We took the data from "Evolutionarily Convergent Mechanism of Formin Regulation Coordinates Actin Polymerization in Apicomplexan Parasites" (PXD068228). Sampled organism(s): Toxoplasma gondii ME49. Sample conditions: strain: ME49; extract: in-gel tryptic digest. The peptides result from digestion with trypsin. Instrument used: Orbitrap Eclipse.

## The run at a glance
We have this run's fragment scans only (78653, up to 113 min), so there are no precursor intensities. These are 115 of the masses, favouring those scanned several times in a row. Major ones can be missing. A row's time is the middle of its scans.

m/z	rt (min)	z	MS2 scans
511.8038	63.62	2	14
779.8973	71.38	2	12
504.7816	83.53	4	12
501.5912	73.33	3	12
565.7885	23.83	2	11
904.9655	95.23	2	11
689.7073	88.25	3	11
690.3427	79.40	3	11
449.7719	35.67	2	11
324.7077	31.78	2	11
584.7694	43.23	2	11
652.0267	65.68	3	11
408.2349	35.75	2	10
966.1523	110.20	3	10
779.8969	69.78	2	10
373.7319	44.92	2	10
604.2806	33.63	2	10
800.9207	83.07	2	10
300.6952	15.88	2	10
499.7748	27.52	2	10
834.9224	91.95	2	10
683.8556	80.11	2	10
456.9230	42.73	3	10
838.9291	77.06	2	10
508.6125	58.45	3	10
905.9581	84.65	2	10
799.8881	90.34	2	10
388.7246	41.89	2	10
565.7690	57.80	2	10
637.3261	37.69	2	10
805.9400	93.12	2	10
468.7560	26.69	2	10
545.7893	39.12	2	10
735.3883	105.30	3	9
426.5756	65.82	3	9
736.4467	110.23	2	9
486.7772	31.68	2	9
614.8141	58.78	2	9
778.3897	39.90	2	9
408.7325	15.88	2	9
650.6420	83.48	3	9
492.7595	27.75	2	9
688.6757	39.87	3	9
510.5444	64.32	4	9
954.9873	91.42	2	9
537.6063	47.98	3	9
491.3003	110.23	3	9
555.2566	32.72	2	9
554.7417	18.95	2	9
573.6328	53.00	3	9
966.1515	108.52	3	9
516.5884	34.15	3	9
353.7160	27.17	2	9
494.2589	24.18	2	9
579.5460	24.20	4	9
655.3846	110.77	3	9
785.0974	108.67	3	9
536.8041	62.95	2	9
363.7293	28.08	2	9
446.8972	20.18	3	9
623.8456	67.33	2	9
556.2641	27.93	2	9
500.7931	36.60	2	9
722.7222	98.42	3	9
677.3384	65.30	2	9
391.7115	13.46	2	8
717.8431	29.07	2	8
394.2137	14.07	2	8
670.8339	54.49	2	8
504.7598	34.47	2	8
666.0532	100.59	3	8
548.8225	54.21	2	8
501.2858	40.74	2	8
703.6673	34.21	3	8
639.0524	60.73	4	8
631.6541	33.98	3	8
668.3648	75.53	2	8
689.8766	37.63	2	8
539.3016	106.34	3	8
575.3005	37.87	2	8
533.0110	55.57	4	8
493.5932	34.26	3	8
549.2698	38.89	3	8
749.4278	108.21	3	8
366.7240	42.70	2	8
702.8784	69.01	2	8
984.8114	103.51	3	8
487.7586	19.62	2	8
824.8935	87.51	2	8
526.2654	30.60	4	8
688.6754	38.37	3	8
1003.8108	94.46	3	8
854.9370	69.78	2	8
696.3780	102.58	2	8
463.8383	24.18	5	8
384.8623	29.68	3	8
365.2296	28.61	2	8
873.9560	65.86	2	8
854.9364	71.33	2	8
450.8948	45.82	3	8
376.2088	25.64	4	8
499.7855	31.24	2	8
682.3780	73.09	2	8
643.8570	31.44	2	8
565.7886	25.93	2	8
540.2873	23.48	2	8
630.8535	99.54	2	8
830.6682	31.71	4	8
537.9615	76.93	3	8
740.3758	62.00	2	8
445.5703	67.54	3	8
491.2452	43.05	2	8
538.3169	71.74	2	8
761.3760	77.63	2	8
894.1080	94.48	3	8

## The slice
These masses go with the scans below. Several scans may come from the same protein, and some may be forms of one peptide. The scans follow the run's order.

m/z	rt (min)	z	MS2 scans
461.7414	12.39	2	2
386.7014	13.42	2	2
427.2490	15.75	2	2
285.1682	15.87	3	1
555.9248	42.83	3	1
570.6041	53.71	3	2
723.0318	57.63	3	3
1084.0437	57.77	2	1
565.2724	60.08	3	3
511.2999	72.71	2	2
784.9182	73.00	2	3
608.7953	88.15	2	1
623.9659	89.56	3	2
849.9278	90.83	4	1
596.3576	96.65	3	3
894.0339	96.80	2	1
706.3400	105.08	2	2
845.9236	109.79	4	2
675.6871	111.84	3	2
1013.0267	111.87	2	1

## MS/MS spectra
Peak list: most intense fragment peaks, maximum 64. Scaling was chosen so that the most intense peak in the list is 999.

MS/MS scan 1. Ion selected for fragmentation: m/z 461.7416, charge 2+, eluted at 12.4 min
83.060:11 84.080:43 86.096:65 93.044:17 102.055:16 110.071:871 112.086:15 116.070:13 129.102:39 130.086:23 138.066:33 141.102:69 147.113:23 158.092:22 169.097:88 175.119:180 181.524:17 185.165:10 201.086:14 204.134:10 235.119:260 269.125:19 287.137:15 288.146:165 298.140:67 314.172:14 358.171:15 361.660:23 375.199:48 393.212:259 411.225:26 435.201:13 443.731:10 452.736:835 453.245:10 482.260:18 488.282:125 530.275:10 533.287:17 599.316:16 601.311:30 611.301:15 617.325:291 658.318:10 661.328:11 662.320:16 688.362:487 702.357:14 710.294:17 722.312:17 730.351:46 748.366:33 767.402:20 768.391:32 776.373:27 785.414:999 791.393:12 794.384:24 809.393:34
Candidate: HPAELAER
Certainty: 0.99
Source protein: Helicase associated domain (Ha2) protein (TGME49_318440, A0A125YMN8)
Annotation:
| m/z | ion |
|---|---|
| 785.414 | y7 |
| 110.071 | immonium H |
| 452.736 | precursor-H2O^2+ |
| 688.362 | y6 |
| 617.325 | y5 |
| 235.119 | b2 |
| 393.212 | y7^2+ |
| 175.119 | y1 |
| 288.146 | b3-H2O |
| 488.282 | y4 |
| 169.097 | internal PA |
| 141.102 | internal PA-CO |
| 298.140 | internal PAE |
| 86.096 | immonium L/I |
| 375.199 | y3 |
| 730.351 | b7-H2O |
| 748.366 | b7 |
| 768.391 | y7-NH3 |
| 601.311 | b6-H2O |
| 411.225 | internal PAEL |
| 158.092 | y1-NH3 |
| 767.402 | y7-H2O |
| 482.260 | internal PAELA |
| 599.316 | y5-H2O |
| 102.055 | immonium E |
| 287.137 | y2-NH3 |
| 611.301 | internal PAELAE |
| 112.086 | immonium R-NH3 |
| 358.171 | y3-NH3 |
| 314.172 | internal AEL |
| 201.086 | internal AE |
| 435.201 | b4 |
| 530.275 | b5-H2O |

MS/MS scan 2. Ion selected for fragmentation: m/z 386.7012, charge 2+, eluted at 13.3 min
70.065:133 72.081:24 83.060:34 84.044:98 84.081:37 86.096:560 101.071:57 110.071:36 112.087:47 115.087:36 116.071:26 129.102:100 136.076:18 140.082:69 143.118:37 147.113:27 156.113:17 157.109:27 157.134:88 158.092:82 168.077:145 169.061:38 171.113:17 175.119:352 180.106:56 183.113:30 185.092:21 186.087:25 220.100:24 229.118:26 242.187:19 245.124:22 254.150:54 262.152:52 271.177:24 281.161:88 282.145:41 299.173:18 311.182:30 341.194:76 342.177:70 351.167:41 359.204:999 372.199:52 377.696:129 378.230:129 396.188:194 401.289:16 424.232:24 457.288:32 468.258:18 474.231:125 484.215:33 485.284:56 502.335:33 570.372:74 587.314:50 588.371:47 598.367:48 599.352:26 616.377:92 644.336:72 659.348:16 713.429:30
Candidate: QGLDPSR
Certainty: 0.99
Source protein: Helicase associated domain (Ha2) protein (TGME49_318440, A0A125YMN8)
Annotation:
| m/z | ion |
|---|---|
| 359.204 | y3 |
| 86.096 | immonium L/I |
| 175.119 | y1 |
| 396.188 | b4-H2O |
| 168.077 | b2-H2O |
| 70.065 | immonium P |
| 377.696 | precursor-H2O^2+ |
| 474.231 | y4 |
| 84.044 | immonium Q-NH3 |
| 281.161 | b3-H2O |
| 158.092 | a2 |
| 341.194 | y3-H2O |
| 644.336 | y6 |
| 342.177 | y3-NH3 |
| 101.071 | a1 |
| 262.152 | y2 |
| 587.314 | y5 |
| 112.087 | immonium R-NH3 |
| 282.145 | b3-NH3 |
| 169.061 | b2-NH3 |
| 143.118 | internal GL-CO |
| 157.109 | y1-H2O |
| 229.118 | internal LD |
| 186.087 | b2 |
| 271.177 | a3 |
| 245.124 | y2-NH3 |
| 185.092 | internal PS |
| 299.173 | b3 |
| 171.113 | internal GL |

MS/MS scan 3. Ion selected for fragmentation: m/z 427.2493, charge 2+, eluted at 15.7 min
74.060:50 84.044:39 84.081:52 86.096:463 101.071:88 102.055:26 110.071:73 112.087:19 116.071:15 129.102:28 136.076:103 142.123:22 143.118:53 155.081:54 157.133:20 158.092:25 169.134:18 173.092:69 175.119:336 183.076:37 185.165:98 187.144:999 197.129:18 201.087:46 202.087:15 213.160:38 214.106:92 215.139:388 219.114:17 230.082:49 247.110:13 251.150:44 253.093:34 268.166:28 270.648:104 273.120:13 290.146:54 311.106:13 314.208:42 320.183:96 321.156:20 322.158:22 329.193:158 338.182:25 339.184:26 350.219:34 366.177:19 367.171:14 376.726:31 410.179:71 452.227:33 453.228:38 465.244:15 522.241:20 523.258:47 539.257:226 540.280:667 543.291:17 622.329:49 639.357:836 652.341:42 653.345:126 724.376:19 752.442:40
Candidate: TLVLHDR
Certainty: 0.99
Source protein: Helicase associated domain (Ha2) protein (TGME49_318440, A0A125YMN8)
Annotation:
| m/z | ion |
|---|---|
| 187.144 | a2 |
| 639.357 | y5 |
| 86.096 | immonium L/I |
| 215.139 | b2 |
| 175.119 | y1 |
| 270.648 | y4^2+ |
| 185.165 | internal LV-CO |
| 320.183 | y5^2+ |
| 110.071 | immonium H |
| 410.179 | y3-NH3 |
| 290.146 | y2 |
| 74.060 | a1 |
| 622.329 | y5-NH3 |
| 523.258 | y4-NH3 |
| 251.150 | internal LH |
| 314.208 | b3 |
| 752.442 | y6 |
| 213.160 | internal LV |
| 253.093 | internal HD |
| 350.219 | internal VLH |
| 376.726 | y6^2+ |
| 158.092 | y1-NH3 |
| 112.087 | immonium R-NH3 |
| 366.177 | internal LHD |
| 197.129 | b2-H2O |
| 465.244 | internal VLHD |
| 273.120 | y2-NH3 |

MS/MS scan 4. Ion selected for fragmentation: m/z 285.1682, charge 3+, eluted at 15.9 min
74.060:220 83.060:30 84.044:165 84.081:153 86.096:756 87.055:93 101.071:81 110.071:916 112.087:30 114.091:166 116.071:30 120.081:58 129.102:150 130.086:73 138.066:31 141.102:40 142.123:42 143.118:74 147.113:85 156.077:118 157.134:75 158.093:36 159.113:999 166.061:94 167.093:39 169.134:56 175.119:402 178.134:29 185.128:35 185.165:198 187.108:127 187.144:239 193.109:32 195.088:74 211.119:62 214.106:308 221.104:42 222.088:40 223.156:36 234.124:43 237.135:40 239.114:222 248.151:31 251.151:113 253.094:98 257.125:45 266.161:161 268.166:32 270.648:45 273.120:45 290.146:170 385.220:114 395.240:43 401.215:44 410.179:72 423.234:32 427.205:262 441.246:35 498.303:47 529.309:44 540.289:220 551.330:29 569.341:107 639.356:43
Same neutral mass as scan 3, at another charge and at about the same time. Shared peaks include scan 3's y1, y2, y4^2+ and y5.
Candidate: TLVLHDR
Certainty: 0.99
Source protein: Helicase associated domain (Ha2) protein (TGME49_318440, A0A125YMN8)
Annotation:
| m/z | ion |
|---|---|
| 110.071 | immonium H |
| 86.096 | immonium L/I |
| 175.119 | y1 |
| 214.106 | y3^2+ |
| 427.205 | y3 |
| 187.144 | a2 |
| 74.060 | a1 |
| 540.289 | y4 |
| 290.146 | y2 |
| 251.151 | internal LH |
| 253.094 | internal HD |
| 410.179 | y3-NH3 |
| 273.120 | y2-NH3 |
| 270.648 | y4^2+ |
| 639.356 | y5 |
| 223.156 | internal LH-CO |
| 158.093 | y1-NH3 |
| 112.087 | immonium R-NH3 |

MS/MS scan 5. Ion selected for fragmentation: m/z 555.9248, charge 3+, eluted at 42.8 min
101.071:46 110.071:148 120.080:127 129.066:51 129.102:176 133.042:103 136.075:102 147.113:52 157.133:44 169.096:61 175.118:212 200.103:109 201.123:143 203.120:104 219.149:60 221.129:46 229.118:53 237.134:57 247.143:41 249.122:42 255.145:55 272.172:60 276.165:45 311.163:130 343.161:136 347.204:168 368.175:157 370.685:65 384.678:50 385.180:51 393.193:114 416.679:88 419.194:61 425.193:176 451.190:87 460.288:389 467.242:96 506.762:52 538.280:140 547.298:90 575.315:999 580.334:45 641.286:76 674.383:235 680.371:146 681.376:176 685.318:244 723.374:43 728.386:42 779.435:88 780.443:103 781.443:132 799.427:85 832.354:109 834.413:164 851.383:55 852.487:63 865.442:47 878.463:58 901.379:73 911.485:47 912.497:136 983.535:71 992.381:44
Candidate: MVHVAM[Oxidation]M[Oxidation]C[Carbamidomethyl]VDLATR
Certainty: 0.99
Source protein: Helicase associated domain (Ha2) protein (TGME49_318440, A0A125YMN8)
Annotation:
| m/z | ion |
|---|---|
| 575.315 | y5 |
| 460.288 | y4 |
| 685.318 | b6 |
| 674.383 | y6 |
| 175.118 | y1 |
| 347.204 | y3 |
| 834.413 | y7 |
| 368.175 | b3 |
| 110.071 | immonium H |
| 201.123 | internal DL-CO |
| 538.280 | b5 |
| 343.161 | b6^2+ |
| 832.354 | b7 |
| 203.120 | a2 |
| 133.042 | immonium C(cam) |
| 467.242 | b4 |
| 416.679 | b7^2+ |
| 641.286 | y11-NH3^2+ |
| 237.134 | internal VH |
| 229.118 | internal DL |
| 276.165 | y2 |
| 992.381 | b8 |

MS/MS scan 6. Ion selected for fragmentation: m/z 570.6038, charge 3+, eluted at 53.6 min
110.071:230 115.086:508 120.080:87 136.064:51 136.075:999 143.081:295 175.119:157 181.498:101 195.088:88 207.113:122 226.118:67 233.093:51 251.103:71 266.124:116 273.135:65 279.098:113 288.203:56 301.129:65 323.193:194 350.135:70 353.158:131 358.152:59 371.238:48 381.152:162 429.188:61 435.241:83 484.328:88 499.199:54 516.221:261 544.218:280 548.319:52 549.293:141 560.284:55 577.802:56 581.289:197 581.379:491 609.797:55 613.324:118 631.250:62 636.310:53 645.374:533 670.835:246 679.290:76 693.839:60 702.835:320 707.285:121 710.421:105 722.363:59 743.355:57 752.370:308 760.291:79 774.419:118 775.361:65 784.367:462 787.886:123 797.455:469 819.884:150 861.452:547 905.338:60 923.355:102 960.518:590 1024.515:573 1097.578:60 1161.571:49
Candidate: AAYDAGHYSEPLM[Oxidation]LR
Certainty: 0.99
Source protein: Helicase associated domain (Ha2) protein (TGME49_318440, A0A125YMN8)
Annotation:
| m/z | ion |
|---|---|
| 136.075 | immonium Y |
| 960.518 | y8-CH4SO |
| 1024.515 | y8 |
| 861.452 | y7 |
| 645.374 | y5 |
| 115.086 | a2 |
| 581.379 | y5-CH4SO |
| 797.455 | y7-CH4SO |
| 784.367 | y13^2+ |
| 702.835 | y12^2+ |
| 752.370 | y13-CH4SO^2+ |
| 143.081 | b2 |
| 670.835 | y12-CH4SO^2+ |
| 110.071 | immonium H |
| 581.289 | y9^2+ |
| 323.193 | y5^2+ |
| 381.152 | internal DAGH |
| 175.119 | y1 |
| 819.884 | y14^2+ |
| 549.293 | y9-CH4SO^2+ |
| 787.886 | y14-CH4SO^2+ |
| 774.419 | y6 |
| 266.124 | internal AGH |
| 279.098 | internal YD |
| 710.421 | y6-CH4SO |
| 484.328 | y4-CH4SO |
| 195.088 | internal GH |
| 435.241 | y3 |
| 251.103 | internal YS |
| 350.135 | internal AYD |
| 301.129 | internal HY |
| 273.135 | internal HY-CO |
| 775.361 | y13-H2O^2+ |
| 429.188 | internal AGHY |
| 1097.578 | y9-CH4SO |
| 358.152 | internal GHY |
| 577.802 | y10-CH4SO^2+ |
| 288.203 | y2 |
| 609.797 | y10^2+ |
| 636.310 | y11-H2O^2+ |
| 548.319 | y4 |
| 233.093 | internal YS-H2O |
| 1161.571 | y9 |
| 371.238 | y3-CH4SO |

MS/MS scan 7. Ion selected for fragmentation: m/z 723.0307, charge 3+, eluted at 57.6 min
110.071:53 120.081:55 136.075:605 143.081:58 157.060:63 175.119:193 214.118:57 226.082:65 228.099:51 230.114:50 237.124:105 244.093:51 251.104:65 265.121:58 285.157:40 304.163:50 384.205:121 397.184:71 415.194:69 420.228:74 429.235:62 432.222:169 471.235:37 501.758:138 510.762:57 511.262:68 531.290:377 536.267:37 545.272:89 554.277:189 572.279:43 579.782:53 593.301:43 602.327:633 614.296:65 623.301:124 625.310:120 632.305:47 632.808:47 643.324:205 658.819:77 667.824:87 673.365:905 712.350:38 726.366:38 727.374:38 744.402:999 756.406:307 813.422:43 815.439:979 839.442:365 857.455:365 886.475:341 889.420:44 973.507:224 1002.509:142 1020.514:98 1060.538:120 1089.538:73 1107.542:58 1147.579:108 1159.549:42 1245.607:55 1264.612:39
Candidate: FVHSTALTYSSSAAAAAVQER
Certainty: 0.99
Source protein: Helicase associated domain (Ha2) protein (TGME49_318440, A0A125YMN8)
Annotation:
| m/z | ion |
|---|---|
| 744.402 | y7 |
| 815.439 | y8 |
| 673.365 | y6 |
| 602.327 | y5 |
| 136.075 | immonium Y |
| 531.290 | y4 |
| 839.442 | b8-H2O |
| 857.455 | b8 |
| 886.475 | y9 |
| 756.406 | b7 |
| 973.507 | y10 |
| 643.324 | b6 |
| 175.119 | y1 |
| 554.277 | b10^2+ |
| 432.222 | y3 |
| 1002.509 | b9-H2O |
| 501.758 | b9-H2O^2+ |
| 384.205 | b3 |
| 625.310 | b6-H2O |
| 1060.538 | y11 |
| 1147.579 | y12 |
| 237.124 | internal TY-CO |
| 1020.514 | b9 |
| 545.272 | b10-H2O^2+ |
| 667.824 | b13-H2O^2+ |
| 420.228 | b8-H2O^2+ |
| 1089.538 | b10-H2O |
| 397.184 | internal HSTA |
| 415.194 | y3-NH3 |
| 511.262 | b9^2+ M+1 |
| 251.104 | internal YS |
| 429.235 | b8^2+ |
| 1107.542 | b10 |
| 265.121 | internal TY |
| 143.081 | internal AA |
| 214.118 | internal AAA |
| 510.762 | b9^2+ |
| 120.081 | immonium F |
| 110.071 | immonium H |
| 304.163 | y2 |
| 230.114 | internal SAA |
| 632.808 | b12-H2O^2+ M+1 |
| 632.305 | b12-H2O^2+ |
| 572.279 | b5 |
| 285.157 | internal AAAA |
| 727.374 | y7-NH3 |
| 712.350 | b14^2+ |
| 471.235 | b4 |

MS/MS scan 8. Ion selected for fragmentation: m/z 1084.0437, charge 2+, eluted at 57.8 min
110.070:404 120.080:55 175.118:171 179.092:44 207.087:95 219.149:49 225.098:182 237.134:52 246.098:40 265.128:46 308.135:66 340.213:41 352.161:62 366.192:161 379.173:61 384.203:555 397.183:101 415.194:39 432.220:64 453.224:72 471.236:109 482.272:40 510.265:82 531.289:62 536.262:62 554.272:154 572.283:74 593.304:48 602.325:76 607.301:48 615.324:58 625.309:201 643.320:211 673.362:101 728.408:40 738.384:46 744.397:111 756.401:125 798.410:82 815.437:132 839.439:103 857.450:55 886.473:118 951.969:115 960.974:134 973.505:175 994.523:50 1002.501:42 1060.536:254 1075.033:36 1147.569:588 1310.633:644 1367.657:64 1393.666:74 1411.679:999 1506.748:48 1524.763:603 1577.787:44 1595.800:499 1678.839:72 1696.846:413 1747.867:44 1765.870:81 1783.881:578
The same neutral mass as scan 7, at another charge and at about the same time. Shared peaks include scan 7's y5, y6, y7, y8, y9, y10, y11 and y12.
Candidate: FVHSTALTYSSSAAAAAVQER
Certainty: 0.99
Source protein: Helicase associated domain (Ha2) protein (TGME49_318440, A0A125YMN8)
Annotation:
| m/z | ion |
|---|---|
| 1411.679 | y14 |
| 1310.633 | y13 |
| 1524.763 | y15 |
| 1147.569 | y12 |
| 1783.881 | y18 |
| 384.203 | b3 |
| 1595.800 | y16 |
| 1696.846 | y17 |
| 110.070 | immonium H |
| 1060.536 | y11 |
| 643.320 | b6 |
| 625.309 | b6-H2O |
| 225.098 | internal HS |
| 973.505 | y10 |
| 175.118 | y1 |
| 366.192 | b3-H2O |
| 554.272 | b10^2+ |
| 960.974 | y19^2+ |
| 815.437 | y8 |
| 756.401 | b7 |
| 886.473 | y9 |
| 951.969 | y19-H2O^2+ |
| 744.397 | y7 |
| 471.236 | b4 |
| 839.439 | b8-H2O |
| 397.183 | internal HSTA |
| 673.362 | y6 |
| 207.087 | internal HS-H2O |
| 798.410 | y16^2+ |
| 1765.870 | y18-H2O |
| 602.325 | y5 |
| 572.283 | b5 |
| 1393.666 | y14-H2O |
| 1678.839 | y17-H2O |
| 453.224 | b4-H2O |
| 432.220 | y3 |
| 531.289 | y4 |
| 615.324 | a6 |
| 857.450 | b8 |
| 120.080 | immonium F |
| 237.134 | internal VH |
| 219.149 | a2 |
| 1506.748 | y15-H2O |
| 1577.787 | y16-H2O |
| 1002.501 | b9-H2O |
| 728.408 | a7 |
| 415.194 | y3-NH3 |
| 1075.033 | precursor-H2O^2+ |

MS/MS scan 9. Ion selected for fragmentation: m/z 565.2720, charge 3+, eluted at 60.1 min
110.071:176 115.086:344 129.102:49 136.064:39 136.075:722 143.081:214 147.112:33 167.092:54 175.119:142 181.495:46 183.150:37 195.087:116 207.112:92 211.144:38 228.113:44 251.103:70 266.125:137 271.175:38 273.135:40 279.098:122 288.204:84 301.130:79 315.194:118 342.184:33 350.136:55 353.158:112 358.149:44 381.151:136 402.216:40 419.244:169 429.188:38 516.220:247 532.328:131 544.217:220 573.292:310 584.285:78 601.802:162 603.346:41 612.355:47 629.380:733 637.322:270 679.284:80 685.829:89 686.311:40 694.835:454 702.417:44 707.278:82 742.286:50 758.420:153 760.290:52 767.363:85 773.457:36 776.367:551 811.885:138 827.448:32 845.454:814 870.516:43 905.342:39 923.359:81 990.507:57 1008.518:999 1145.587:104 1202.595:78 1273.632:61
Compared with scan 6, this peptide measures about 16.00 Da lighter. Shared peaks include scan 6's b2, y1 and y2. Moved by the same mass, divided by the ion's charge: that scan's y3 to 419.244, y4 to 532.328, y5 to 629.380, y5^2+ to 315.194, y6 to 758.420.
Candidate: AAYDAGHYSEPLMLR
Certainty: 0.99
Source protein: Helicase associated domain (Ha2) protein (TGME49_318440, A0A125YMN8)
Annotation:
| m/z | ion |
|---|---|
| 1008.518 | y8 |
| 845.454 | y7 |
| 629.380 | y5 |
| 136.075 | immonium Y |
| 776.367 | y13^2+ |
| 694.835 | y12^2+ |
| 115.086 | a2 |
| 573.292 | y9^2+ |
| 637.322 | y11^2+ |
| 143.081 | b2 |
| 110.071 | immonium H |
| 419.244 | y3 |
| 601.802 | y10^2+ |
| 758.420 | y6 |
| 175.119 | y1 |
| 811.885 | y14^2+ |
| 266.125 | internal AGH |
| 381.151 | internal DAGH |
| 532.328 | y4 |
| 279.098 | internal YD |
| 315.194 | y5^2+ |
| 195.087 | internal GH |
| 1145.587 | y9 |
| 685.829 | y12-H2O^2+ |
| 767.363 | y13-H2O^2+ |
| 288.204 | y2 |
| 301.130 | internal HY |
| 1202.595 | y10 |
| 251.103 | internal YS |
| 1273.632 | y11 |
| 990.507 | y8-H2O |
| 350.136 | internal AYD |
| 167.092 | internal GH-CO |
| 612.355 | y5-NH3 |
| 358.149 | internal GHY |
| 273.135 | internal HY-CO |
| 402.216 | y3-NH3 |
| 211.144 | internal PL |
| 429.188 | internal AGHY |
| 271.175 | y2-NH3 |
| 183.150 | internal PL-CO |
| 342.184 | internal PLM |
| 827.448 | y7-H2O |

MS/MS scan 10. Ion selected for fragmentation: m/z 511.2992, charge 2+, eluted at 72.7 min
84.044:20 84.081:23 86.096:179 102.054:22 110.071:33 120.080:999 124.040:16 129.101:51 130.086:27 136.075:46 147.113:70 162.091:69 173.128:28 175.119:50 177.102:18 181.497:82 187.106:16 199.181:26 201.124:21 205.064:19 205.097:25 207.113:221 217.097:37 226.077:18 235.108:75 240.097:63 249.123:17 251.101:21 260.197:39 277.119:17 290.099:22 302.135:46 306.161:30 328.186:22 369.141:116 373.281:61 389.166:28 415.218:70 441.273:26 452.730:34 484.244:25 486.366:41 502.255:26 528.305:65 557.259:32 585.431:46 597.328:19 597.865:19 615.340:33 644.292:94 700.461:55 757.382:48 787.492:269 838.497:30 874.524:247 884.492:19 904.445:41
Candidate: FSSDVLLLK
Certainty: 0.99
Source protein: Helicase associated domain (Ha2) protein (TGME49_318440, A0A125YMN8)
Annotation:
| m/z | ion |
|---|---|
| 120.080 | immonium F |
| 787.492 | y7 |
| 874.524 | y8 |
| 207.113 | a2 |
| 86.096 | immonium L/I |
| 235.108 | b2 |
| 147.113 | y1 |
| 415.218 | internal SDVL |
| 373.281 | y3 |
| 700.461 | y6 |
| 129.101 | y1-H2O |
| 585.431 | y5 |
| 302.135 | internal SDV |
| 486.366 | y4 |
| 260.197 | y2 |
| 217.097 | b2-H2O |
| 389.166 | internal SSDV |
| 130.086 | y1-NH3 |
| 441.273 | internal DVLL |
| 84.081 | immonium K-NH3 |
| 290.099 | internal SSD |
| 328.186 | internal DVL |

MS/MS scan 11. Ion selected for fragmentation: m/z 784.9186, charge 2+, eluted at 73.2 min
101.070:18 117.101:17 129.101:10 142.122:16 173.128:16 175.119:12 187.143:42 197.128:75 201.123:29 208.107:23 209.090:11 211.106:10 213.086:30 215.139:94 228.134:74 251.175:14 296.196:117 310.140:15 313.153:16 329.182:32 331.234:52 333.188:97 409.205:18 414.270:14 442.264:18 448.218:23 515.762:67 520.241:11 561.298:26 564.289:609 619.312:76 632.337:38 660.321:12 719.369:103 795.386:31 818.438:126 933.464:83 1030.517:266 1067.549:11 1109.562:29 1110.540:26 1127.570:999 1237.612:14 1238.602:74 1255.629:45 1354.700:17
Candidate: LTVQPPDVSALDSAR
Certainty: 0.99
Source protein: Helicase associated domain (Ha2) protein (TGME49_318440, A0A125YMN8)
Annotation:
| m/z | ion |
|---|---|
| 1127.570 | y11 |
| 564.289 | y11^2+ |
| 1030.517 | y10 |
| 818.438 | y8 |
| 296.196 | b3-H2O |
| 719.369 | y7 |
| 333.188 | y3 |
| 215.139 | b2 |
| 933.464 | y9 |
| 619.312 | y12-H2O^2+ |
| 197.128 | b2-H2O |
| 228.134 | internal VQ |
| 1238.602 | y12-NH3 |
| 515.762 | y10^2+ |
| 1255.629 | y12 |
| 187.143 | a2 |
| 632.337 | y6 |
| 329.182 | internal TVQ |
| 213.086 | internal PD |
| 1109.562 | y11-H2O |
| 201.123 | internal TV |
| 1110.540 | y11-NH3 |
| 561.298 | y5 |
| 448.218 | y4 |
| 442.264 | b4 |
| 101.070 | immonium Q |
| 409.205 | internal PPDV |
| 1354.700 | y13 |
| 173.128 | internal TV-CO |
| 310.140 | internal PPD |
| 414.270 | a4 |
| 1237.612 | y12-H2O |
| 175.119 | y1 |

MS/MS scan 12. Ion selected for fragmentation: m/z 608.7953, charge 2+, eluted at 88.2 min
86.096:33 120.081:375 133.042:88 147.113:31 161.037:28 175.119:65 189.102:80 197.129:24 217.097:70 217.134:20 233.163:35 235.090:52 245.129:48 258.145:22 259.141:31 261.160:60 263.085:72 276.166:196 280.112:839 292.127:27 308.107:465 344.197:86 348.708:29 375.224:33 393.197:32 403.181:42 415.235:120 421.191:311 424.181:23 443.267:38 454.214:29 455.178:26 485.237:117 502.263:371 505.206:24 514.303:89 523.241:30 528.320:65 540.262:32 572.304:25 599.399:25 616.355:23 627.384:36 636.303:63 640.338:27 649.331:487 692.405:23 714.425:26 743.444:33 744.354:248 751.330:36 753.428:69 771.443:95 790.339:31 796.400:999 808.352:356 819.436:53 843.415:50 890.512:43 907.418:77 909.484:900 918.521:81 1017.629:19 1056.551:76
Candidate: C[Carbamidomethyl]FLFFPETR
Certainty: 0.99
Source protein: Helicase associated domain (Ha2) protein (TGME49_318440, A0A125YMN8)
Annotation:
| m/z | ion |
|---|---|
| 796.400 | y6 |
| 909.484 | y7 |
| 280.112 | a2 |
| 649.331 | y5 |
| 308.107 | b2 |
| 120.081 | immonium F |
| 502.263 | y4 |
| 421.191 | b3 |
| 276.166 | y2 |
| 485.237 | y4-NH3 |
| 133.042 | a1 |
| 1056.551 | y8 |
| 175.119 | y1 |
| 261.160 | internal FL |
| 245.129 | internal FP |
| 403.181 | b3-H2O |
| 233.163 | internal FL-CO |
| 86.096 | immonium L/I |
| 393.197 | a3 |
| 259.141 | y2-NH3 |
| 217.134 | internal FP-CO |
Likely co-fragmented peptide: VPFVAISGFVGDNM[Oxidation]VEK [z=3] - y1 147.113, b2 197.129, b3 344.197, y3 375.224, b4 443.267, b5 514.303, b6 627.384, y5 636.303, y6 751.330, b8 771.443, y7 808.352, y8 907.418

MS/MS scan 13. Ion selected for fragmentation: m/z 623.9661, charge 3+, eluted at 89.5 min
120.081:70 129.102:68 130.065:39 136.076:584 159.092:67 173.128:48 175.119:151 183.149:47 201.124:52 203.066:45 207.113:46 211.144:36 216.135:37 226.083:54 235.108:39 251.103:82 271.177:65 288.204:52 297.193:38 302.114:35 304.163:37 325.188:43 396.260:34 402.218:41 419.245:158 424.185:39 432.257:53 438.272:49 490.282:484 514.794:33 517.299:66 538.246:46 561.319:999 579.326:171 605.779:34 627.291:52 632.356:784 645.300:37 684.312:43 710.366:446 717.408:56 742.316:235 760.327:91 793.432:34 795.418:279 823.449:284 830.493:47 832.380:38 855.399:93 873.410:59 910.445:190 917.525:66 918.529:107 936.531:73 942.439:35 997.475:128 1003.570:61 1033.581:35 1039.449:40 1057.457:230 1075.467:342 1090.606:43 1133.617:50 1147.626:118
Candidate: ENSKWDLSDYAAAMLR
Certainty: 0.99
Source protein: Helicase associated domain (Ha2) protein (TGME49_318440, A0A125YMN8)
Annotation:
| m/z | ion |
|---|---|
| 561.319 | y5 |
| 632.356 | y6 |
| 136.076 | immonium Y |
| 490.282 | y4 |
| 1075.467 | b9 |
| 795.418 | y7 |
| 742.316 | b6-H2O |
| 1057.457 | b9-H2O |
| 910.445 | y8 |
| 419.245 | y3 |
| 175.119 | y1 |
| 997.475 | y9 |
| 855.399 | b7-H2O |
| 760.327 | b6 |
| 159.092 | immonium W |
| 271.177 | y2-NH3 |
| 873.410 | b7 |
| 226.083 | b2-H2O |
| 288.204 | y2 |
| 201.124 | internal LS |
| 627.291 | b5-H2O |
| 173.128 | internal LS-CO |
| 207.113 | internal YA-CO |
| 203.066 | internal SD |
| 402.218 | y3-NH3 |
| 235.108 | internal YA |
| 645.300 | b5 |
| 216.135 | internal SK |
| 302.114 | internal WD |
| 942.439 | b8-H2O |

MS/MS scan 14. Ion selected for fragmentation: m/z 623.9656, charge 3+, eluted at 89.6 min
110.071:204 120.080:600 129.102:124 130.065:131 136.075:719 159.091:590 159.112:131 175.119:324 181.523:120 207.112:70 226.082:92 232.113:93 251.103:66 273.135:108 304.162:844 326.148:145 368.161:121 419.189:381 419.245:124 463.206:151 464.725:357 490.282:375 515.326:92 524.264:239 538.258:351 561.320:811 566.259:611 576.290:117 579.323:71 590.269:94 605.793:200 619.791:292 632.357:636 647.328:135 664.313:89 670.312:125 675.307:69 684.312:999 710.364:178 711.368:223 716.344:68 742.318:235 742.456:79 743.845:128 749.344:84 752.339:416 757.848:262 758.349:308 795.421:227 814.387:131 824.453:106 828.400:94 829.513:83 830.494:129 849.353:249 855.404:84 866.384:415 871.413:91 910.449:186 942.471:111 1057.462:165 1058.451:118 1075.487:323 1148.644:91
The same precursor as scan 13 and at about the same time. Shared peaks include that scan's y1, y3, y4, y5, y6, y7 and y8.
Candidate: ENSKWDLSDYAAAMLR
Certainty: 0.90
Source protein: Helicase associated domain (Ha2) protein (TGME49_318440, A0A125YMN8)
Annotation:
| m/z | ion |
|---|---|
| 561.320 | y5 |
| 136.075 | immonium Y |
| 632.357 | y6 |
| 159.091 | immonium W |
| 490.282 | y4 |
| 175.119 | y1 |
| 742.318 | b6-H2O |
| 795.421 | y7 |
| 910.449 | y8 |
| 1057.462 | b9-H2O |
| 419.245 | y3 |
| 1058.451 | b9-NH3 |
| 226.082 | b2-H2O |
| 855.404 | b7-H2O |

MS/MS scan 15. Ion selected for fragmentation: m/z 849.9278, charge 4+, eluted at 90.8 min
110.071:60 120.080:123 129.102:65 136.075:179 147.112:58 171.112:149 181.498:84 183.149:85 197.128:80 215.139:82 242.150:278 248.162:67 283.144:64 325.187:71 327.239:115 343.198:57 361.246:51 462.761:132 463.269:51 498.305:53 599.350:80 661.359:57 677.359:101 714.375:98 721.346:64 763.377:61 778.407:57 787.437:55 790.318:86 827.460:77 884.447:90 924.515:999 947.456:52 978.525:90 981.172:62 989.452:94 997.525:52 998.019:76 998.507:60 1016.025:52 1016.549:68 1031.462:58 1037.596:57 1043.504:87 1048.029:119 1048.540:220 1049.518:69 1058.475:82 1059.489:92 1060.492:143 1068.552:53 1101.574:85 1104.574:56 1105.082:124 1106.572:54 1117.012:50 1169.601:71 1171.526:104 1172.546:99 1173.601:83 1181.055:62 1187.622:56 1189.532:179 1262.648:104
Candidate: LGALTSDSEDAEITNLGHLM[Oxidation]M[Oxidation]QLPIDTHLTK
Certainty: 0.90
Source protein: Helicase associated domain (Ha2) protein (TGME49_318440, A0A125YMN8)
Annotation:
| m/z | ion |
|---|---|
| 924.515 | y8 |
| 242.150 | b3 |
| 1048.540 | y18^2+ M+1 |
| 1189.532 | b12 |
| 171.112 | b2 |
| 1060.492 | b11 |
| 462.761 | y8^2+ |
| 1105.082 | y19^2+ M+1 |
| 1048.029 | y18^2+ |
| 1171.526 | b12-H2O |
| 677.359 | internal PIDTHL |
| 714.375 | y6 |
| 989.452 | b10 |
| 215.139 | internal LT |
| 599.350 | y5 |
| 197.128 | internal LT-H2O |
| 827.460 | y7 |
| 998.019 | y17^2+ M+1 |
| 248.162 | y2 |
| 129.102 | y1-H2O |
| 110.071 | immonium H |
| 147.112 | y1 |
| 1037.596 | y9 |
| 778.407 | y13-NH3^2+ |
| 343.198 | internal GALT |
| 1104.574 | y19^2+ |
| 498.305 | y4 |
| 997.525 | y17^2+ |
| 361.246 | y3 |

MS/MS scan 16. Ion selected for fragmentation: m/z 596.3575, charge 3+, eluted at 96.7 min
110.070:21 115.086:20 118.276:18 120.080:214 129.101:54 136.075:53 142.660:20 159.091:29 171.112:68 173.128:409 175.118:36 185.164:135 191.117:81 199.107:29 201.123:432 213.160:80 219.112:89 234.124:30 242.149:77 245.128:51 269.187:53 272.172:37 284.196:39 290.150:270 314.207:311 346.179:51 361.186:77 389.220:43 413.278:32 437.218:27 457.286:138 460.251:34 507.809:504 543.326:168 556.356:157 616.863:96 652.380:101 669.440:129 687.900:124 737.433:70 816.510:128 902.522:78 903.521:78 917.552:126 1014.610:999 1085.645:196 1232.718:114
Candidate: SLLVAAFAPTFIVGKPR
Certainty: 0.99
Source protein: Helicase associated domain (Ha2) protein (TGME49_318440, A0A125YMN8)
Annotation:
| m/z | ion |
|---|---|
| 1014.610 | y9 |
| 507.809 | y9^2+ |
| 201.123 | b2 |
| 173.128 | a2 |
| 314.207 | b3 |
| 290.150 | internal AAF |
| 120.080 | immonium F |
| 1085.645 | y10 |
| 543.326 | y10^2+ |
| 556.356 | y5 |
| 457.286 | y4 |
| 185.164 | internal LV-CO |
| 669.440 | y6 |
| 816.510 | y7 |
| 917.552 | y8 |
| 687.900 | y13^2+ |
| 1232.718 | y11 |
| 652.380 | y12^2+ |
| 616.863 | y11^2+ |
| 219.112 | internal AF |
| 191.117 | internal AF-CO |
| 213.160 | internal LV |
| 242.149 | internal VAA |
| 361.186 | internal AAFA |
| 737.433 | y14^2+ |
| 171.112 | internal VA |
| 346.179 | internal PTF |
| 389.220 | internal VAAF |
| 284.196 | internal LVA |
| 272.172 | y2 |
| 175.118 | y1 |
| 413.278 | b4 |
| 199.107 | internal PT |

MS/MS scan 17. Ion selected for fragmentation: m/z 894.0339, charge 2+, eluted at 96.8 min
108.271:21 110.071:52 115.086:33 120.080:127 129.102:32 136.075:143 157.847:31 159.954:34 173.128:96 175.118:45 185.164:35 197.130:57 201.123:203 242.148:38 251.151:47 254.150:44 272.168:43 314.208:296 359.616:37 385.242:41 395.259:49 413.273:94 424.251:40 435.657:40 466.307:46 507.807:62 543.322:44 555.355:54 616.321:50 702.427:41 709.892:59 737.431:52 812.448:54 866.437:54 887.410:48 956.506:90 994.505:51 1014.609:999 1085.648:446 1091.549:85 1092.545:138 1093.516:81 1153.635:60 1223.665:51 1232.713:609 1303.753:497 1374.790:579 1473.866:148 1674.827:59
The same neutral mass as scan 16, in a different charge state and at about the same time. Recurring here: scan 16's y1, y2, y9, y9^2+, y10, y10^2+, y11 and y14^2+.
Candidate: SLLVAAFAPTFIVGKPR
Certainty: 0.99
Source protein: Helicase associated domain (Ha2) protein (TGME49_318440, A0A125YMN8)
Annotation:
| m/z | ion |
|---|---|
| 1014.609 | y9 |
| 1232.713 | y11 |
| 1374.790 | y13 |
| 1303.753 | y12 |
| 1085.648 | y10 |
| 314.208 | b3 |
| 201.123 | b2 |
| 1473.866 | y14 |
| 120.080 | immonium F |
| 173.128 | a2 |
| 413.273 | b4 |
| 507.807 | y9^2+ |
| 555.355 | b6 |
| 737.431 | y14^2+ |
| 466.307 | b5-H2O |
| 175.118 | y1 |
| 543.322 | y10^2+ |
| 272.168 | y2 |
| 702.427 | b7 |
| 242.148 | internal VAA |

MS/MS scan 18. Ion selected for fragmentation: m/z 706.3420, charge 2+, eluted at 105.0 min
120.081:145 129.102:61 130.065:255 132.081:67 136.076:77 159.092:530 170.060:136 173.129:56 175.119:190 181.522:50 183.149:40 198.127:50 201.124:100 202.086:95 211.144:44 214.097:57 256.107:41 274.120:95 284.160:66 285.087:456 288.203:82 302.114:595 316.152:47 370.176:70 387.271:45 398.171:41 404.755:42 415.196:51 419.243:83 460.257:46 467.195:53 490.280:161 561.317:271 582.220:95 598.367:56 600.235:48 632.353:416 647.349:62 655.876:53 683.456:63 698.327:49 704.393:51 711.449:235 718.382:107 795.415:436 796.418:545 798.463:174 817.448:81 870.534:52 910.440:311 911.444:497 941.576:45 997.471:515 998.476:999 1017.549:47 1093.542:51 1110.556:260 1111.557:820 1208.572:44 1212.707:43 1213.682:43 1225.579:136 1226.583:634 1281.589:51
Relative to scan 14, the neutral mass is about 458.21 Da lighter. Shared peaks include scan 14's y1, y3, y4, y5, y6, y7 and y8.
Candidate: WDLSDYAAAMLR
Certainty: 0.90
Source protein: Helicase associated domain (Ha2) protein (TGME49_318440, A0A125YMN8)
Annotation:
| m/z | ion |
|---|---|
| 302.114 | b2 |
| 159.092 | immonium W |
| 997.471 | y9 |
| 795.415 | y7 |
| 632.353 | y6 |
| 910.440 | y8 |
| 561.317 | y5 |
| 1110.556 | y10 |
| 175.119 | y1 |
| 490.280 | y4 |
| 1225.579 | y11 |
| 274.120 | a2 |
| 419.243 | y3 |
| 288.203 | y2 |
| 136.076 | immonium Y |
| 415.196 | b3 |
| 1093.542 | y10-NH3 |
| 316.152 | internal DLS |
| 1208.572 | y11-NH3 |

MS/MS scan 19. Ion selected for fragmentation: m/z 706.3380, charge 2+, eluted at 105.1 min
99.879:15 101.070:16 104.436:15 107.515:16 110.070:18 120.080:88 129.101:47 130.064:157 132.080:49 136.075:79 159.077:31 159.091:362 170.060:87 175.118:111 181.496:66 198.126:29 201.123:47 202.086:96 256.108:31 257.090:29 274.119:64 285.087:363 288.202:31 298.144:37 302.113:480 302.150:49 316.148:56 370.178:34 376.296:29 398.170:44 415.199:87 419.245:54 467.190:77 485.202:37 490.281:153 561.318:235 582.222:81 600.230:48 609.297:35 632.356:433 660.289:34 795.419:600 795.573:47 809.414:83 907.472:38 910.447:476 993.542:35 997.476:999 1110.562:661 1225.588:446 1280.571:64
The same precursor as scan 18 and at about the same time. The peaks in common include that scan's y4, y5, y6, y7, y8, y9, y10 and y11.
Candidate: WDLSDYAAAMLR
Certainty: 0.99
Source protein: Helicase associated domain (Ha2) protein (TGME49_318440, A0A125YMN8)
Annotation:
| m/z | ion |
|---|---|
| 997.476 | y9 |
| 1110.562 | y10 |
| 795.419 | y7 |
| 302.113 | b2 |
| 910.447 | y8 |
| 1225.588 | y11 |
| 632.356 | y6 |
| 159.091 | immonium W |
| 561.318 | y5 |
| 490.281 | y4 |
| 175.118 | y1 |
| 415.199 | b3 |
| 136.075 | immonium Y |
| 274.119 | a2 |
| 316.148 | internal DLS |
| 419.245 | y3 |
| 201.123 | internal LS |
| 288.202 | y2 |

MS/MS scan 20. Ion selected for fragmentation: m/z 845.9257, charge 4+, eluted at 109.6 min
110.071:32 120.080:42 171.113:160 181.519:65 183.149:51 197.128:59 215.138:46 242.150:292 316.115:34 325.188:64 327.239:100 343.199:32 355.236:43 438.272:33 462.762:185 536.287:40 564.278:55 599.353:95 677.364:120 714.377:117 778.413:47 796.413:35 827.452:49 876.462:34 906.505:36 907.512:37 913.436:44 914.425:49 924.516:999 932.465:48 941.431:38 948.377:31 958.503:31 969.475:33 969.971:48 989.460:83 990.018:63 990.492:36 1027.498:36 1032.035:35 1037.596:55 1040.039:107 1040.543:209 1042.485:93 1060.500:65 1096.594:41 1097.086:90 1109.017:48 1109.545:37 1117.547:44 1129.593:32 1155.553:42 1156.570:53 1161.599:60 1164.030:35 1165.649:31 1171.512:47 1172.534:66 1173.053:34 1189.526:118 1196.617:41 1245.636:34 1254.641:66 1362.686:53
Candidate: LGALTSDSEDAEITNLGHLMM[Oxidation]QLPIDTHLTK
Certainty: 0.45
Next best: LGALTSDSEDAEITNLGHLM[Oxidation]MQLPIDTHLTK (0.45)
Source protein: Helicase associated domain (Ha2) protein (TGME49_318440, A0A125YMN8)
Annotation (first sequence):
| m/z | ion |
|---|---|
| 924.516 | y8 |
| 242.150 | b3 |
| 1040.543 | y18^2+ M+1 |
| 462.762 | y8^2+ |
| 171.113 | b2 |
| 677.364 | internal PIDTHL |
| 1189.526 | b12 |
| 714.377 | y6 |
| 1040.039 | y18^2+ |
| 327.239 | a4 |
| 599.353 | y5 |
| 1042.485 | b11-H2O |
| 989.460 | b10 |
| 1172.534 | b22^2+ |
| 1060.500 | b11 |
| 197.128 | internal LT-H2O |
| 564.278 | internal PIDTH |
| 1037.596 | y9 |
| 827.452 | y7 |
| 969.971 | b19^2+ M+1 |
| 1171.512 | b12-H2O |
| 215.138 | internal LT |
| 355.236 | b4 |
| 1096.594 | y19^2+ |
| 1196.617 | y21^2+ |
| 907.512 | y8-H2O M+1 |
| 906.505 | y8-H2O |
| 1164.030 | b22-NH3^2+ |
| 1245.636 | y22-NH3^2+ |
| 316.115 | internal EDA |
| 969.475 | b19^2+ |
| 438.272 | b5-H2O |
| 110.071 | immonium H |
| 343.199 | internal GALT |
| 1165.649 | y10 |

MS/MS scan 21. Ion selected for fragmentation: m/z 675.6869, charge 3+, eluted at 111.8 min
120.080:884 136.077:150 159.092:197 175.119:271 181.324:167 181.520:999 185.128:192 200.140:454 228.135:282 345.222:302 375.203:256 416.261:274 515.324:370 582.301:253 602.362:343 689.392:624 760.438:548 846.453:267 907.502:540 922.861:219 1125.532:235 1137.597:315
Candidate: NLFVDWLTEFASSVAAVR
Certainty: 0.99
Source protein: Helicase associated domain (Ha2) protein (TGME49_318440, A0A125YMN8)
Annotation:
| m/z | ion |
|---|---|
| 120.080 | immonium F |
| 689.392 | y7 |
| 760.438 | y8 |
| 907.502 | y9 |
| 200.140 | a2 |
| 515.324 | y5 |
| 602.362 | y6 |
| 1137.597 | y11 |
| 345.222 | y3 |
| 228.135 | b2 |
| 416.261 | y4 |
| 175.119 | y1 |
| 375.203 | b3 |
| 159.092 | immonium W |

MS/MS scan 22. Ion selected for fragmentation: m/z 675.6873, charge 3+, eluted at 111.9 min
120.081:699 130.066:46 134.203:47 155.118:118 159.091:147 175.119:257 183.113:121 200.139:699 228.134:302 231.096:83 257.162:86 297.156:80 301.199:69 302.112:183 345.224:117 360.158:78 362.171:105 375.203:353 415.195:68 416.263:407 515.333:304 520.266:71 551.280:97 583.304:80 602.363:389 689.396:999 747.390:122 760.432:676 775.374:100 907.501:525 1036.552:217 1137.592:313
Same precursor as scan 21 and at about the same time. The peaks in common include scan 21's y3, y4, y5, y6, y7, y8, y9 and y11.
Candidate: NLFVDWLTEFASSVAAVR
Certainty: 0.99
Source protein: Helicase associated domain (Ha2) protein (TGME49_318440, A0A125YMN8)
Annotation:
| m/z | ion |
|---|---|
| 689.396 | y7 |
| 200.139 | a2 |
| 120.081 | immonium F |
| 760.432 | y8 |
| 907.501 | y9 |
| 416.263 | y4 |
| 602.363 | y6 |
| 375.203 | b3 |
| 1137.592 | y11 |
| 515.333 | y5 |
| 228.134 | b2 |
| 175.119 | y1 |
| 1036.552 | y10 |
| 302.112 | internal DW |
| 159.091 | immonium W |
| 345.224 | y3 |
| 362.171 | internal FVD |
| 775.374 | b6 |
| 257.162 | y2-NH3 |

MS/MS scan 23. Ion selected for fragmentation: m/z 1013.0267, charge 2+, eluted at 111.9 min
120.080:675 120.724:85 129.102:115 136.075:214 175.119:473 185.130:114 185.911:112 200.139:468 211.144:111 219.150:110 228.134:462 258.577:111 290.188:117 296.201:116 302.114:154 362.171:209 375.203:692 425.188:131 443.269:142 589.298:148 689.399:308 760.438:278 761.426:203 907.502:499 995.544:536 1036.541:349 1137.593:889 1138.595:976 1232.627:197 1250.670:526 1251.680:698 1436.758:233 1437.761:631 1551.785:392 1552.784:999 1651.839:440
The same neutral mass as scan 21, at another charge and at about the same time. Recurring here: scan 21's b2, b3, y1, y7, y8, y9 and y11.
Candidate: NLFVDWLTEFASSVAAVR
Certainty: 0.99
Source protein: Helicase associated domain (Ha2) protein (TGME49_318440, A0A125YMN8)
Annotation:
| m/z | ion |
|---|---|
| 1138.595 | y11 M+1 |
| 1137.593 | y11 |
| 1251.680 | y12 M+1 |
| 375.203 | b3 |
| 120.080 | immonium F |
| 1250.670 | y12 |
| 907.502 | y9 |
| 175.119 | y1 |
| 200.139 | a2 |
| 228.134 | b2 |
| 1551.785 | y14 |
| 1036.541 | y10 |
| 689.399 | y7 |
| 760.438 | y8 |
| 1436.758 | y13 |
| 362.171 | internal FVD |
| 302.114 | internal DW |
| 589.298 | b5 |

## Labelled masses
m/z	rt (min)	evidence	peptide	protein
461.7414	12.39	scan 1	HPAELAER	Helicase associated domain (Ha2) protein (A0A125YMN8)
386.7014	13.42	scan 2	QGLDPSR	Helicase associated domain (Ha2) protein (A0A125YMN8)
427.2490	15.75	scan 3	TLVLHDR	Helicase associated domain (Ha2) protein (A0A125YMN8)
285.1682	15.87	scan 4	TLVLHDR	Helicase associated domain (Ha2) protein (A0A125YMN8)
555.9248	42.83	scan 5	MVHVAM[Oxidation]M[Oxidation]C[Carbamidomethyl]VDLATR	Helicase associated domain (Ha2) protein (A0A125YMN8)
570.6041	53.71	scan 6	AAYDAGHYSEPLM[Oxidation]LR	Helicase associated domain (Ha2) protein (A0A125YMN8)
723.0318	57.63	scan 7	FVHSTALTYSSSAAAAAVQER	Helicase associated domain (Ha2) protein (A0A125YMN8)
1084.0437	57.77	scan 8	FVHSTALTYSSSAAAAAVQER	Helicase associated domain (Ha2) protein (A0A125YMN8)
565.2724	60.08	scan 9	AAYDAGHYSEPLMLR	Helicase associated domain (Ha2) protein (A0A125YMN8)
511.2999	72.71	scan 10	FSSDVLLLK	Helicase associated domain (Ha2) protein (A0A125YMN8)
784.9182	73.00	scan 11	LTVQPPDVSALDSAR	Helicase associated domain (Ha2) protein (A0A125YMN8)
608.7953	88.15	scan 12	C[Carbamidomethyl]FLFFPETR	Helicase associated domain (Ha2) protein (A0A125YMN8)
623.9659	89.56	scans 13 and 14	ENSKWDLSDYAAAMLR	Helicase associated domain (Ha2) protein (A0A125YMN8)
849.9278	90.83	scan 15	LGALTSDSEDAEITNLGHLM[Oxidation]M[Oxidation]QLPIDTHLTK	Helicase associated domain (Ha2) protein (A0A125YMN8)
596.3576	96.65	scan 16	SLLVAAFAPTFIVGKPR	Helicase associated domain (Ha2) protein (A0A125YMN8)
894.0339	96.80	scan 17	SLLVAAFAPTFIVGKPR	Helicase associated domain (Ha2) protein (A0A125YMN8)
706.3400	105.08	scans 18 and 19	WDLSDYAAAMLR	Helicase associated domain (Ha2) protein (A0A125YMN8)
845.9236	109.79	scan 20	LGALTSDSEDAEITNLGHLMM[Oxidation]QLPIDTHLTK (site uncertain)	Helicase associated domain (Ha2) protein (A0A125YMN8)
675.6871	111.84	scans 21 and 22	NLFVDWLTEFASSVAAVR	Helicase associated domain (Ha2) protein (A0A125YMN8)
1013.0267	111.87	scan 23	NLFVDWLTEFASSVAAVR	Helicase associated domain (Ha2) protein (A0A125YMN8)

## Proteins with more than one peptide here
- Scans 1, 2, 3, 4, 5, 6, 7, 8, 9, 10, 11, 12, 13, 14, 15, 16, 17, 18, 19, 20, 21, 22 and 23: 14 peptides of Helicase associated domain (Ha2) protein (TGME49_318440, A0A125YMN8). These scans cover residues 893-907, 913-943, 980-987, 996-1028, 1069-1082, 1144-1190, 1213-1242 and 1279-1287 of its 2234 residues.